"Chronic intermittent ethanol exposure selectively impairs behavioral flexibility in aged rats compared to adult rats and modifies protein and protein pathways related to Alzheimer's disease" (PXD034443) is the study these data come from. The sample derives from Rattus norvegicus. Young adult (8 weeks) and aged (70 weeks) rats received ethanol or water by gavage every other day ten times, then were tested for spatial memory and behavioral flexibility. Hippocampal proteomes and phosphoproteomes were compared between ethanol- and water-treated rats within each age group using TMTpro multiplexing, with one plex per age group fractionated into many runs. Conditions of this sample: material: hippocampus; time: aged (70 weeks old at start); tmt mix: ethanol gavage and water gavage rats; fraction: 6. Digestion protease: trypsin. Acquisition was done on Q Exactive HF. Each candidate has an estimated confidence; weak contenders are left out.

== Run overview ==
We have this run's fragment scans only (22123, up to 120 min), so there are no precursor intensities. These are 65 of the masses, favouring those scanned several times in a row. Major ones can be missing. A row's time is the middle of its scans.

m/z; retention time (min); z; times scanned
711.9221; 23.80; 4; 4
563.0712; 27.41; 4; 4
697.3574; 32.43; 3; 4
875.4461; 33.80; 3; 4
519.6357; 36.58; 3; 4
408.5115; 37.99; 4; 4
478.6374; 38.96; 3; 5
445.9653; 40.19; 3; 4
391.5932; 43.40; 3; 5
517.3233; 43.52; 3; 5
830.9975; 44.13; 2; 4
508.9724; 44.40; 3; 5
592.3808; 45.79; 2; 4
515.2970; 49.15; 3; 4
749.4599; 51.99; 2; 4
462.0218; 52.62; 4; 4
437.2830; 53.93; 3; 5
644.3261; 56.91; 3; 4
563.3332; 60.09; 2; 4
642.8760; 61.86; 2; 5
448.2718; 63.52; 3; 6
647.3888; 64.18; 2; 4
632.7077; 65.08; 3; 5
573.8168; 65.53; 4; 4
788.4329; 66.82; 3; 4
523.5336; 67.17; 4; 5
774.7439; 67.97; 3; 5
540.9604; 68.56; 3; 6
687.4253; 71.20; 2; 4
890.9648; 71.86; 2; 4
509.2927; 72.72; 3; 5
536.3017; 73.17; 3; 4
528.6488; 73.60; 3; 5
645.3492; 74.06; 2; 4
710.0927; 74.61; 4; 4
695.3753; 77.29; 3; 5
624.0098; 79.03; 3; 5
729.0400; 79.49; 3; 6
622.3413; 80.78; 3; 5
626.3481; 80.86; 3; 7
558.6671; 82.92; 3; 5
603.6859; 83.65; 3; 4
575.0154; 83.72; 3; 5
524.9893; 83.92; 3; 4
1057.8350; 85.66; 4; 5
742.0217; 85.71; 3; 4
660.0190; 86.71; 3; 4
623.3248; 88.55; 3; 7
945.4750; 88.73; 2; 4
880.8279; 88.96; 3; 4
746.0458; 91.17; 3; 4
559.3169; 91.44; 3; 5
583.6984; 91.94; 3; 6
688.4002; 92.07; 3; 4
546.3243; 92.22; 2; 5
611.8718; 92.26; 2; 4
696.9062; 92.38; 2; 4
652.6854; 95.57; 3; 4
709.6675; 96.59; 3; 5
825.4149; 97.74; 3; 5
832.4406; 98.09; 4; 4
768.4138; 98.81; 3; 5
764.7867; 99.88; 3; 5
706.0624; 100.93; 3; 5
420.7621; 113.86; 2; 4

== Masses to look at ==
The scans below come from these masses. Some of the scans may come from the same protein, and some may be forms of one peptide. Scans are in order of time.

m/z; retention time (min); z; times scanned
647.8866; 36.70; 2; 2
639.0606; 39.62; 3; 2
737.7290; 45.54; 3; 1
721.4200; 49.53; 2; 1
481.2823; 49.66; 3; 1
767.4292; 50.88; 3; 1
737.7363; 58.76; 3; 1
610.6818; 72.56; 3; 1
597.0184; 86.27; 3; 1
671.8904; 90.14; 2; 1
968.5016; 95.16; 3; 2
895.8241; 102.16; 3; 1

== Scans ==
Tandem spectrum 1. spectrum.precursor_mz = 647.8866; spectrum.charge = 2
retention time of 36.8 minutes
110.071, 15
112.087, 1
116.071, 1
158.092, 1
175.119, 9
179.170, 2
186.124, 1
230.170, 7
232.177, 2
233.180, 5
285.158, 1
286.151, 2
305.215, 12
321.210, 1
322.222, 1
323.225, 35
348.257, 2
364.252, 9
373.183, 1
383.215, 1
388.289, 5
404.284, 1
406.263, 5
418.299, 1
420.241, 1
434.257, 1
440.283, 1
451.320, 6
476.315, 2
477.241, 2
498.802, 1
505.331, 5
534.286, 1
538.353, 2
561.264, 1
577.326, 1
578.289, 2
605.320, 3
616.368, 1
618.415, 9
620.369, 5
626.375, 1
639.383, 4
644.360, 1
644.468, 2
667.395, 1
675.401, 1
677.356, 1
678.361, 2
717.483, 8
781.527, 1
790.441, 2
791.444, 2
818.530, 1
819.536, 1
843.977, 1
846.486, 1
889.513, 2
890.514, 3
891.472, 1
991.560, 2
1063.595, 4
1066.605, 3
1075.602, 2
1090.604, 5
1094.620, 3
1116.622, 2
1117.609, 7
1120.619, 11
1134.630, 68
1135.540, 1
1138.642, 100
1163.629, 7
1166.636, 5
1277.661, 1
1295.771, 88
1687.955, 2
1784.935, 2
Candidates:
#1 (+304.21)-TVIVTSSQR | probable, 90%
From: Phosphoenolpyruvate carboxykinase [GTP], mitochondrial (Pck2, F1LQJ7)
Fragment matches: imm R-17 112.087; y1-17 158.092; y1 175.119; y2-17 286.151; whole tag 305.215; y3-17 373.183; b1 406.263; y4 477.241; b2 505.331; y5-17 561.264; y5 578.289; b3 618.415; y6 677.356; b4 717.483; y7 790.441; b5 818.530; y8 889.513

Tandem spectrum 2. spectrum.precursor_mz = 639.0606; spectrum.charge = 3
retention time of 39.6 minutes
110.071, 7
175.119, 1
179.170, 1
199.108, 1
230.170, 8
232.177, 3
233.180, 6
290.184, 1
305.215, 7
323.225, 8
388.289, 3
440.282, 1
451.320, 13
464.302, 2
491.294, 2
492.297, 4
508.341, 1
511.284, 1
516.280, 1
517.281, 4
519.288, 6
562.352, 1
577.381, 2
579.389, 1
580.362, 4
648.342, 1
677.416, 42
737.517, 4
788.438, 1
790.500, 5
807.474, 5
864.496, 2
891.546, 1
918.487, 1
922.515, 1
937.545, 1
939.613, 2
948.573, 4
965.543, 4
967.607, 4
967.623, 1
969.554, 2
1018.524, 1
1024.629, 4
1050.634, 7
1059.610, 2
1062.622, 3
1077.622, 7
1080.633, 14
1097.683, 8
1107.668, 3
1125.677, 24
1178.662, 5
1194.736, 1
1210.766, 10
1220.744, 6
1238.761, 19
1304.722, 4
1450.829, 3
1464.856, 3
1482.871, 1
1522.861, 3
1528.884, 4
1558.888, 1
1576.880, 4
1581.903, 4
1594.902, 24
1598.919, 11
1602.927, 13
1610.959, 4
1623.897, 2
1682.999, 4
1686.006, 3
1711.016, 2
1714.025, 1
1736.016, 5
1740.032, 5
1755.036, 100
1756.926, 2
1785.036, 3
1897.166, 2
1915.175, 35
Candidates:
#1 (+304.21)-K(+304.21)TEGTLPEK(+304.21) | secure, 99%
From: Sodium- and chloride-dependent GABA transporter 3 (Slc6a11, P31647)
Fragment matches: whole tag 305.215; y1 451.320; y2-18 562.352; y2 580.362; y3 677.416; b1 737.517; y4 790.500; y5 891.546; a3 939.613; y6 948.573; b3 967.607; b4 1024.629; y7-18 1059.610; y7 1077.622; a5 1097.683; b5-18 1107.668; b5 1125.677; y8 1178.662; a6 1210.766; b6-18 1220.744; b6 1238.761; b8 1464.856; precursor 1915.175

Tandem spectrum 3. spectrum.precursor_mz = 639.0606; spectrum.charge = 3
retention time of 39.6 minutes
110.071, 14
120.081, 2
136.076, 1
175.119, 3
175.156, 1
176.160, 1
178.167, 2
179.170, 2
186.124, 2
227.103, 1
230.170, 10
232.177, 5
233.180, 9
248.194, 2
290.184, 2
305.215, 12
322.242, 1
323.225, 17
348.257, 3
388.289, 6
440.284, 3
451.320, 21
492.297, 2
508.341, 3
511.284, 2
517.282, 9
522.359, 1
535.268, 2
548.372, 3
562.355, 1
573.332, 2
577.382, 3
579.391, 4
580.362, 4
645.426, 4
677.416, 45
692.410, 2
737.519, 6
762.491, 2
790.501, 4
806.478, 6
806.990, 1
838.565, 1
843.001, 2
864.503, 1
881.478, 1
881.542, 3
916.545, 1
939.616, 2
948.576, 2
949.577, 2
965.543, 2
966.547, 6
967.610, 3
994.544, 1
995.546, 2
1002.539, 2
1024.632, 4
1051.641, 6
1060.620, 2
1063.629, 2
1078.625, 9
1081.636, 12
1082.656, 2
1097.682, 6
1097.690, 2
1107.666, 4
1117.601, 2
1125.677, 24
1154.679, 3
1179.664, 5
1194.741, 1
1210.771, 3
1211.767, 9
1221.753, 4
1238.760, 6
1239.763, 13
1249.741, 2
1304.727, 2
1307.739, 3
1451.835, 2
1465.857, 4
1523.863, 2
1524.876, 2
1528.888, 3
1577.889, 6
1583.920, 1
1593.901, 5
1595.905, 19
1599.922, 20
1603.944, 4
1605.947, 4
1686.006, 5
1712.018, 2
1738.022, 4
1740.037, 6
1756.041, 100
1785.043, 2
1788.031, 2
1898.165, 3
The same precursor as scan 2 and at about the same time. Recurring here: that scan's b4, b5, b6, y1, y2, y3, y4 and y6.
Candidates:
#1 (+304.21)-K(+304.21)TEGTLPEK(+304.21) | secure, 99%
From: Sodium- and chloride-dependent GABA transporter 3 (Slc6a11, P31647)
Fragment matches: whole tag 305.215; y1 451.320; y2-18 562.355; y2 580.362; y3 677.416; b1 737.519; y4 790.501; b2 838.565; a3 939.616; y6 948.576; b3 967.610; b4 1024.632; a5 1097.682; b5-18 1107.666; b5 1125.677; a6 1210.771; b6 1238.760

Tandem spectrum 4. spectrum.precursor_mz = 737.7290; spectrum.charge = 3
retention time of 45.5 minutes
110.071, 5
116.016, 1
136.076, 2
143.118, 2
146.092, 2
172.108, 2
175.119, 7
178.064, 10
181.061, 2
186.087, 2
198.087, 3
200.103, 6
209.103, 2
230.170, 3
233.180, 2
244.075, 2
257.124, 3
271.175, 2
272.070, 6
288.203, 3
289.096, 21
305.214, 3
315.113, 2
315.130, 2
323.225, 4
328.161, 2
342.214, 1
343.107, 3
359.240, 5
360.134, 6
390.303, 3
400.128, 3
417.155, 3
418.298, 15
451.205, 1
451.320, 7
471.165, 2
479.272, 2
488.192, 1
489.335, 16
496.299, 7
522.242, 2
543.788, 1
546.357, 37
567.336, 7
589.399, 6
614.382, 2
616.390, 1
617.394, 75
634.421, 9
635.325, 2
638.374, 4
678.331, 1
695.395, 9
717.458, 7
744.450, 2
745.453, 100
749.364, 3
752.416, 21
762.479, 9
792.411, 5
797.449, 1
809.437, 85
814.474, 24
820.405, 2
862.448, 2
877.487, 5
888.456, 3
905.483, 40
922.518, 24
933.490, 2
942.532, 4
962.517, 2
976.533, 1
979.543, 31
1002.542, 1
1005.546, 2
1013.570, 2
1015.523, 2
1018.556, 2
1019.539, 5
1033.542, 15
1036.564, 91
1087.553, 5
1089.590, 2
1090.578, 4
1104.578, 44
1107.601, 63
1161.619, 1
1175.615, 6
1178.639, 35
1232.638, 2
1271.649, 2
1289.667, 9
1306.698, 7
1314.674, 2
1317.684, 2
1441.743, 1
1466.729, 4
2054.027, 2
Candidates:
#1 (+304.21)-LAGAQC(+57.02)QAAGGLGGGAAHALR | secure, 99%
From: Neurogenic differentiation factor (Neurod2, A0A8I6A9H9)
Fragment matches: imm H 110.071; int. AQ-28 172.108; y1 175.119; int. AGG 186.087; int. AQ 200.103; int. AH 209.103; int. GAQ 257.124; y2-17 271.175; y2 288.203; int. QC(+57.02) 289.096; whole tag 305.214; int. AGAQ 328.161; y3-17 342.214; y3 359.240; int. AQC(+57.02) 360.134; a1 390.303; int. QC(+57.02)Q 417.155; b1 418.298; y4-17 479.272; int. AQC(+57.02)Q 488.192; b2 489.335; y4 496.299; b3 546.357; y5 567.336; a4 589.399; b4 617.394; y6 638.374; y7 695.395; a5 717.458; b5 745.453; y8 752.416; y9-17 792.411; y9 809.437; a6 877.487; b6-17 888.456; b6 905.483; y10 922.518; y11-17 962.517; y11 979.543; a7 1005.546; b7-18 1015.523; y12-17 1019.539; b7 1033.542; y12 1036.564; b8-17 1087.553; y13-17 1090.578; b8 1104.578; y13 1107.601; y14-17 1161.619; b9 1175.615; y14 1178.639; b10 1232.638; b11-18 1271.649; b11 1289.667; y15 1306.698; b13-18 1441.743; y16 1466.729

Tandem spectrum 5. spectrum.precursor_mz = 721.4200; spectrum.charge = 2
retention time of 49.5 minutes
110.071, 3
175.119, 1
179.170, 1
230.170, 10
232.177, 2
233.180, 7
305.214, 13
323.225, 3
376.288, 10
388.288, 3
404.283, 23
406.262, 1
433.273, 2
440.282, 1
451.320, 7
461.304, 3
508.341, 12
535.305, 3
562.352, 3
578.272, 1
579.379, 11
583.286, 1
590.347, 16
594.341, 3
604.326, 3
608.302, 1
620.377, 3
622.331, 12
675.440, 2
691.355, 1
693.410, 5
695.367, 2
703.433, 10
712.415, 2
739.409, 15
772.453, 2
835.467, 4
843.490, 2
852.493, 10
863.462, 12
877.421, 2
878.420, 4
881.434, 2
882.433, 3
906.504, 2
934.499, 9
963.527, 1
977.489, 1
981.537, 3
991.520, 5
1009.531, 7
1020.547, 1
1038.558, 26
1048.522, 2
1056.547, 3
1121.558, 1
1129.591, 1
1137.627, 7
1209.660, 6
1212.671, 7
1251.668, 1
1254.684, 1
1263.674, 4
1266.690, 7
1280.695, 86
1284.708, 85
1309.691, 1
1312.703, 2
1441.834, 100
Candidates:
#1 (+304.21)-VGELC(+57.02)AGK(+304.21) | secure, 99%
From: Vinculin (Vcl, P85972)
Fragment matches: whole tag 305.214; a1 376.288; b1 404.283; y1 451.320; b2 461.304; y2 508.341; a3 562.352; y3 579.379; b3 590.347; a4 675.440; b4 703.433; precursor-18(2+) 712.415; y4 739.409; y5-17 835.467; y5 852.493; b5 863.462; a6 906.504; b6 934.499; y6-18 963.527; y6 981.537; b7 991.520; y7-18 1020.547; y7 1038.558; precursor 1441.834

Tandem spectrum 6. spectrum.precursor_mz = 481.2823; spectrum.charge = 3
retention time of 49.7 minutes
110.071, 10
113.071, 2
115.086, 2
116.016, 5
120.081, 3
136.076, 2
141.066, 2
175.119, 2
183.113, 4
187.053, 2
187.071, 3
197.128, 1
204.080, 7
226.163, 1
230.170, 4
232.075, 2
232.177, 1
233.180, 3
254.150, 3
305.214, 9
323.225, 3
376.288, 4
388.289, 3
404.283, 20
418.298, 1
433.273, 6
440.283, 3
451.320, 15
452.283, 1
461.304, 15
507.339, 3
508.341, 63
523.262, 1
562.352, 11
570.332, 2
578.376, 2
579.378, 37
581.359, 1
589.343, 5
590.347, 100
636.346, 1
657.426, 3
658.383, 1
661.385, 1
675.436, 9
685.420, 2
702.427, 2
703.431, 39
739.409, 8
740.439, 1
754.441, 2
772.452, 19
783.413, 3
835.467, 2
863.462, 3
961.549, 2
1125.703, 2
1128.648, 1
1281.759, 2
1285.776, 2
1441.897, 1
The same neutral mass as scan 5, at another charge and at about the same time. Shared peaks include that scan's b2, b3, b4, b5, y1, y2, y3 and y4.
Candidates:
#1 (+304.21)-VGELC(+57.02)AGK(+304.21) | secure, 99%
From: Vinculin (Vcl, P85972)
Fragment matches: int. GE 187.071; int. C(+57.02)A-28 204.080; y1(2+) 226.163; int. C(+57.02)A 232.075; whole tag 305.214; a1 376.288; b1 404.283; y1 451.320; b2 461.304; y2 508.341; a3 562.352; y3 579.378; b3 590.347; a4 675.436; b4-18 685.420; b4 703.431; y4 739.409; y5-17 835.467; b5 863.462

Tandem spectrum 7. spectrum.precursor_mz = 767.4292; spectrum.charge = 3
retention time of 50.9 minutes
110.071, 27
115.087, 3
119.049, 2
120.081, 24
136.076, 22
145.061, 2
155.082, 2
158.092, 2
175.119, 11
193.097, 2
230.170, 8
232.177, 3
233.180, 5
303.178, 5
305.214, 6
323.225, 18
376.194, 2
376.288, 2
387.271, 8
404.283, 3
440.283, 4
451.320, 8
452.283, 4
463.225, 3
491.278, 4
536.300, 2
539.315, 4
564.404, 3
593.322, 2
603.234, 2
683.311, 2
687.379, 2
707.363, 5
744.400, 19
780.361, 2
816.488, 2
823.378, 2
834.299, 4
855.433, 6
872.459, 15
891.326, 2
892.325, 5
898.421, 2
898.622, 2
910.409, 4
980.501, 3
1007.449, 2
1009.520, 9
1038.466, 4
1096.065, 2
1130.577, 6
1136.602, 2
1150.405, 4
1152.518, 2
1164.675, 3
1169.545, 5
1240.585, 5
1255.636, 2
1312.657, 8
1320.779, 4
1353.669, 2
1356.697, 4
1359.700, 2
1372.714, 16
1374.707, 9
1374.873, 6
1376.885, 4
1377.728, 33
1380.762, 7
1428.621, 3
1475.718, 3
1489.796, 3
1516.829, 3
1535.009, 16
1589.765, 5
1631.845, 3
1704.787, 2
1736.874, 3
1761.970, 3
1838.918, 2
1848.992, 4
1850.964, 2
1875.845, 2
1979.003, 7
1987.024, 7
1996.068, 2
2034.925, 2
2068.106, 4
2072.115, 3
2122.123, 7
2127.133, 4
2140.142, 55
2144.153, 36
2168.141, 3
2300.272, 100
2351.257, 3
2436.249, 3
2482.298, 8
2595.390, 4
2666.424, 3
Candidates:
#1 (+304.21)-FSPTQDRPESSTVLK(+304.21) | probable, 90%
From: Serine/arginine repetitive matrix 2 (Srrm2, A0A8I6A2Y2)
Fragment matches: imm F 120.081; whole tag 305.214; y1 451.320; b1 452.283; b2 539.315; y2 564.404; b6 980.501; b7 1136.602; y8 1164.675; y9 1320.779; b13 1736.874; y13 1761.970; y14 1848.992; precursor 2300.272

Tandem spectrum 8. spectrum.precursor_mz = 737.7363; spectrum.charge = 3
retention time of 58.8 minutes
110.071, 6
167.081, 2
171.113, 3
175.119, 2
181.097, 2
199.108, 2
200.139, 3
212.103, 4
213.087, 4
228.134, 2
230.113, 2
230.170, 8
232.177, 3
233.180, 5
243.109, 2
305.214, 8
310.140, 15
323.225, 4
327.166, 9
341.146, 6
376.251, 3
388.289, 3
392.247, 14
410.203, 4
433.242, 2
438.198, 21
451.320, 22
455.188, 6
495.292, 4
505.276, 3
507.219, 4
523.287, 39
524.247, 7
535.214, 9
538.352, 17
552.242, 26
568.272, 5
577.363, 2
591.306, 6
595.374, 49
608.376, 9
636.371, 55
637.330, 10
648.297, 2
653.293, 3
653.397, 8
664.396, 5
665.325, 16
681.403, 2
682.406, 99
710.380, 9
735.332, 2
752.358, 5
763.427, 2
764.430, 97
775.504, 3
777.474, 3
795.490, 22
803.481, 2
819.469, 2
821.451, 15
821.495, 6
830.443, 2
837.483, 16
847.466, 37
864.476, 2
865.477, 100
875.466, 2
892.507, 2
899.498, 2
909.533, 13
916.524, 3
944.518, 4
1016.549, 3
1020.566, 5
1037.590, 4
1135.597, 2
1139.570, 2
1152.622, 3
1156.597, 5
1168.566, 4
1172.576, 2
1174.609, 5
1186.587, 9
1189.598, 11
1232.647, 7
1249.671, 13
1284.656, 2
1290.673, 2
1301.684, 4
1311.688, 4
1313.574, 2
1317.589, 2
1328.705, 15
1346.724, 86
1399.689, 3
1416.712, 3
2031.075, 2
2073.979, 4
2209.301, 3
Candidates:
#1 (+304.21)-SMLQTPPDQNLSGSK(+304.21) | secure, 99%
From: Serine/arginine repetitive matrix 2 (Srrm2, A0A8I6A2Y2)
Fragment matches: int. TP-28 171.113; int. TP-18 181.097; int. TP 199.108; int. NL-28 200.139; int. QT-18 212.103; int. PD 213.087; int. NL 228.134; int. QT 230.113; int. QN 243.109; whole tag 305.214; int. PPD 310.140; int. QTP 327.166; int. PDQ 341.146; b1 392.247; int. PPDQ 438.198; y1 451.320; int. PDQN 455.188; a2 495.292; b2-18 505.276; b2 523.287; y2 538.352; int. PPDQN 552.242; int. PDQNL 568.272; y3-18 577.363; y3 595.374; a3 608.376; b3 636.371; y4-18 664.396; int. PPDQNL 665.325; y4 682.406; b4 764.430; y5-18 777.474; y5 795.490; a5 837.483; b5-18 847.466; b5 865.477; y6-17 892.507; y6 909.533; b6-18 944.518; y7-17 1020.566; y7 1037.590; y8-17 1135.597; y8 1152.622; b8-18 1156.597; b8 1174.609; y9-17 1232.647; y9 1249.671; b9-18 1284.656; y10-18 1328.705; y10 1346.724; b10-17 1399.689; b10 1416.712

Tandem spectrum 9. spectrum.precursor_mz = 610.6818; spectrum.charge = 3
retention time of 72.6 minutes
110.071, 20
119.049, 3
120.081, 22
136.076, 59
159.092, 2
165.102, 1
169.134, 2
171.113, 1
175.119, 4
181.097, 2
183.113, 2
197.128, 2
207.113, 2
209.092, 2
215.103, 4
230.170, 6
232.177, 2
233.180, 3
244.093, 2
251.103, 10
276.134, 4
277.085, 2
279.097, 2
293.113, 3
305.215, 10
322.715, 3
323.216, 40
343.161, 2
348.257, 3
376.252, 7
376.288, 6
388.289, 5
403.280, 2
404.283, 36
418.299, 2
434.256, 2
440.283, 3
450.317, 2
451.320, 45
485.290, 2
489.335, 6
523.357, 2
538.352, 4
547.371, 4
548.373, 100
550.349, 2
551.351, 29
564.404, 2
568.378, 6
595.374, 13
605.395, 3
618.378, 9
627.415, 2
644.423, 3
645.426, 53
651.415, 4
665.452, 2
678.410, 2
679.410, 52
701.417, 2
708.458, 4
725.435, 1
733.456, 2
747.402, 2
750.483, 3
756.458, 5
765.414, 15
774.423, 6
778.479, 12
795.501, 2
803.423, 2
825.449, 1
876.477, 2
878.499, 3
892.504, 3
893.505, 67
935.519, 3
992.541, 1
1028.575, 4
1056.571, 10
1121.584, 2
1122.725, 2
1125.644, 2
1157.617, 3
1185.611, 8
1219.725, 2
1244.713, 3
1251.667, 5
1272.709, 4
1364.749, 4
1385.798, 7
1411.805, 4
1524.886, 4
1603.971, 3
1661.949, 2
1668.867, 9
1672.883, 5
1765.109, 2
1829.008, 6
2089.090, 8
Candidates:
#1 (+304.21)-VFQVDYEPPK(+304.21) | secure, 99%
From: Double zinc ribbon and ankyrin repeat-containing protein 1 (Dzank1, D4A039)
Fragment matches: imm F 120.081; imm Y 136.076; int. VD 215.103; int. DY-28 251.103; int. FQ 276.134; int. DY 279.097; int. YE 293.113; whole tag 305.215; y3(2+) 323.216; int. QVD 343.161; a1 376.288; b1 404.283; y1 451.320; a2 523.357; y2 548.373; b2 551.351; y3-18 627.415; y3 645.426; a3 651.415; b3 679.410; a4 750.483; y4-18 756.458; b4 778.479; b5-17 876.477; b5 893.505; a6 1028.575; b6 1056.571; a7 1157.617; b7 1185.611

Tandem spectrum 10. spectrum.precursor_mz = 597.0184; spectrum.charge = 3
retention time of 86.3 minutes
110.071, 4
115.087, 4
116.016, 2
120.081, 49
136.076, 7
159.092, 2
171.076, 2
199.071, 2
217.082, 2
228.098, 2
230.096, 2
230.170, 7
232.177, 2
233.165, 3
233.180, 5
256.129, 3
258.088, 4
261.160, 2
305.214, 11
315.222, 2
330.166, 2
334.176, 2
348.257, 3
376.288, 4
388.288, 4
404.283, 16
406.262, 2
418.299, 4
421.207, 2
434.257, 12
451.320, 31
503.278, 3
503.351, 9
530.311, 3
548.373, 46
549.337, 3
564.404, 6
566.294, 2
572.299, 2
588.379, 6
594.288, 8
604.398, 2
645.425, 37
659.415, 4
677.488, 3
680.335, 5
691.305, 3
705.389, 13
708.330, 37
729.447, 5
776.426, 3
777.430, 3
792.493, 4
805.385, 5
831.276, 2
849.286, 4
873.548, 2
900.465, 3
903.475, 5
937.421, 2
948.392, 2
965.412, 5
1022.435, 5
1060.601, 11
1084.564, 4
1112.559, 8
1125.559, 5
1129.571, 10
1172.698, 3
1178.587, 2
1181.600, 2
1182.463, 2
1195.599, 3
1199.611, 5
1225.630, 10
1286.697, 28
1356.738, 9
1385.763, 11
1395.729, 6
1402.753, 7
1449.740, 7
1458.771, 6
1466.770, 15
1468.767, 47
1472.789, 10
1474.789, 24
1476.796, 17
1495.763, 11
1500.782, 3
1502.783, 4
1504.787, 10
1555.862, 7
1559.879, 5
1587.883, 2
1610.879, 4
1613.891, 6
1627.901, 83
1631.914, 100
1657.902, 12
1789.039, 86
Candidates:
#1 (+304.21)-VVPEMTEILK(+304.21) + a sodium ion in place of a proton (+21.982 Da) (site open) | uncertain, 40%
From: Electron transfer flavoprotein subunit alpha, mitochondrial (Etfa, P13803), if the peptide is right
Fragment matches: whole tag 305.214; a1 376.288; b1 404.283; y1 451.320; b2 503.351; y2 564.404; y3 677.488; b4 729.447; y6 1060.601; a7 1084.564; b7 1112.559; y8 1286.697; y9 1385.763; precursor 1789.039

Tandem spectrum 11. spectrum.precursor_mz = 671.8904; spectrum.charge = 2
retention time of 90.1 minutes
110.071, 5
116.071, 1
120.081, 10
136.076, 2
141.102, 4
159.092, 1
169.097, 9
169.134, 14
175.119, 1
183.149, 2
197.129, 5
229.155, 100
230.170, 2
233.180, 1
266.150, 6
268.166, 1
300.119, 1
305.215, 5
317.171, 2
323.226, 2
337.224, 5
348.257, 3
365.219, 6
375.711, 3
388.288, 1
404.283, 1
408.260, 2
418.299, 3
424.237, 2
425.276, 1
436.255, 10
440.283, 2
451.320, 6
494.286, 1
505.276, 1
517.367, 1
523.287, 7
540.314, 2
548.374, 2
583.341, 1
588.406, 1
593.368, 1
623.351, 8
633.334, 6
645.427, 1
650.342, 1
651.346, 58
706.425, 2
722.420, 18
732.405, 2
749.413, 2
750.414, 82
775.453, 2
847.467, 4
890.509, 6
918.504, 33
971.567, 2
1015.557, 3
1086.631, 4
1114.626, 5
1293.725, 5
Candidates:
#1 (+304.21)-MSQVPAPVPL | secure, 99%
From: Serine/arginine repetitive matrix 2 (Srrm2, A0A8I6A2Y2)
Fragment matches: int. PA-28 141.102; int. PA 169.097; int. VP-28 169.134; int. VP 197.129; y2 229.155; int. PAP 266.150; int. VPA 268.166; whole tag 305.215; int. VPAP 365.219; a1 408.260; y4 425.276; b1 436.255; b2-18 505.276; b2 523.287; y6 593.368; a3 623.351; b3-18 633.334; b3 651.346; a4 722.420; b4-18 732.405; b4 750.414; b5 847.467; a6 890.509; b6 918.504; b7 1015.557; a8 1086.631; b8 1114.626

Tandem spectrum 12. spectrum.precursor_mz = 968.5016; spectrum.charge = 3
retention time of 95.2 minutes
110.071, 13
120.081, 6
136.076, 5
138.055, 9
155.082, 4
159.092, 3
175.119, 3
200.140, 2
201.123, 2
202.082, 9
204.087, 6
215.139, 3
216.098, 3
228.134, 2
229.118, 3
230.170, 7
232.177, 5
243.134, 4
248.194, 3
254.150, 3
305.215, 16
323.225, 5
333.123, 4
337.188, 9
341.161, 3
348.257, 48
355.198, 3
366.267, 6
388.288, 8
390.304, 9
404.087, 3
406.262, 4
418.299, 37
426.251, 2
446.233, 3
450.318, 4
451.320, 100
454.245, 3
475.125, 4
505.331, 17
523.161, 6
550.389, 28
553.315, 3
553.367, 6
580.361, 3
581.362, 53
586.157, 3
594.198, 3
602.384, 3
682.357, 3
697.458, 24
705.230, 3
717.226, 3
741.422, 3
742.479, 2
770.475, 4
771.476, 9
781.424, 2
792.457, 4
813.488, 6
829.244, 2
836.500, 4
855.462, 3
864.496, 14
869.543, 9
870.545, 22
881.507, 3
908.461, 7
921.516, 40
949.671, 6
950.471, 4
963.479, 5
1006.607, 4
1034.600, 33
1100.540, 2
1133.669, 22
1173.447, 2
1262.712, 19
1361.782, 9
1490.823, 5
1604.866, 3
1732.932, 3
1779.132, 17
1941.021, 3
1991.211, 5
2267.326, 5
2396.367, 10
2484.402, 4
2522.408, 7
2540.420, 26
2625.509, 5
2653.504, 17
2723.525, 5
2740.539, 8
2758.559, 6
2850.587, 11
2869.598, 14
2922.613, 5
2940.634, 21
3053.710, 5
Candidates: no peptide assigned

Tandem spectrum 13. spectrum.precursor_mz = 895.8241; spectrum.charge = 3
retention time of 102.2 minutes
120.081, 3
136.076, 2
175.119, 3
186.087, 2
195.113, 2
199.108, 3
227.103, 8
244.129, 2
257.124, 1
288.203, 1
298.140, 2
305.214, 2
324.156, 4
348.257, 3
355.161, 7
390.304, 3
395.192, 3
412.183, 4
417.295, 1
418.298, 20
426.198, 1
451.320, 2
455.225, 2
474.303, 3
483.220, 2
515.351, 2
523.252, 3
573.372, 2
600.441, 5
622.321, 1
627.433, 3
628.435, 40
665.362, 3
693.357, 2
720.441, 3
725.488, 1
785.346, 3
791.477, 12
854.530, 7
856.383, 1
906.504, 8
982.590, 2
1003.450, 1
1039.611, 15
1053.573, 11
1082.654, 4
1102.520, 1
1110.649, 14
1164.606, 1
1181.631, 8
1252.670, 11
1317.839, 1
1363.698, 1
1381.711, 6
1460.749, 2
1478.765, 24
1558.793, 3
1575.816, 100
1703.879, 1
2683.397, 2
Candidates:
#1 (+304.21)-LPLPEQGAPPEAQFDAFVSVLR | secure, 99%
From: Paladin (Pald1, D3ZCT5)
Fragment matches: imm F 120.081; y1 175.119; int. QG 186.087; int. PP 195.113; int. PE-28 199.108; int. PE 227.103; int. QGA 257.124; y2 288.203; int. PEA 298.140; whole tag 305.214; int. PPE 324.156; int. PEQ 355.161; a1 390.304; int. APPE 395.192; int. PEQG 412.183; b1 418.298; int. PEAQ 426.198; y4 474.303; int. PEQGA 483.220; b2 515.351; int. PPEAQ 523.252; y5 573.372; a3 600.441; int. PLPEQG 622.321; b3 628.435; y6 720.441; b4 725.488; y7 791.477; b5 854.530; y8 906.504; b6 982.590; b7 1039.611; y9 1053.573; a8 1082.654; b8 1110.649; y10-17 1164.606; y10 1181.631; y11 1252.670; y12-18 1363.698; y12 1381.711; y13-18 1460.749; y13 1478.765; y14-17 1558.793; y14 1575.816; y16 1703.879

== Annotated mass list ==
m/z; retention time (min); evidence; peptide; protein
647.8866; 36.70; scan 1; (+304.21)-TVIVTSSQR; Pck2
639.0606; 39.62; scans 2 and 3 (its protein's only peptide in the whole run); (+304.21)-K(+304.21)TEGTLPEK(+304.21); Slc6a11 (rests on one peptide)
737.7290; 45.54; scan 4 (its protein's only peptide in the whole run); (+304.21)-LAGAQC(+57.02)QAAGGLGGGAAHALR; Neurod2 (rests on one peptide)
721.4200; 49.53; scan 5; (+304.21)-VGELC(+57.02)AGK(+304.21); Vcl
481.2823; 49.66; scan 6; (+304.21)-VGELC(+57.02)AGK(+304.21); Vcl
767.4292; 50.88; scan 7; (+304.21)-FSPTQDRPESSTVLK(+304.21); Srrm2
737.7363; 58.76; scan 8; (+304.21)-SMLQTPPDQNLSGSK(+304.21); Srrm2
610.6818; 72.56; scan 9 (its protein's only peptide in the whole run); (+304.21)-VFQVDYEPPK(+304.21); Dzank1 (rests on one peptide)
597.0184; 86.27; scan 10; (+304.21)-VVPEMTEILK(+304.21) + a sodium ion in place of a proton (+21.982 Da) (site open) (only a guess); Etfa, if the peptide is right
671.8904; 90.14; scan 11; (+304.21)-MSQVPAPVPL; Srrm2
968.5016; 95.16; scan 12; not assigned; -
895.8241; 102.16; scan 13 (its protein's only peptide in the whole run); (+304.21)-LPLPEQGAPPEAQFDAFVSVLR; Pald1 (rests on one peptide)

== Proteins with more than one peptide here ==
- Scans 7, 8 and 11: 3 peptides of Serine/arginine repetitive matrix 2 (Srrm2, A0A8I6A2Y2). These scans cover residues 971-985, 1152-1166 and 2164-2173 of its 2707 residues.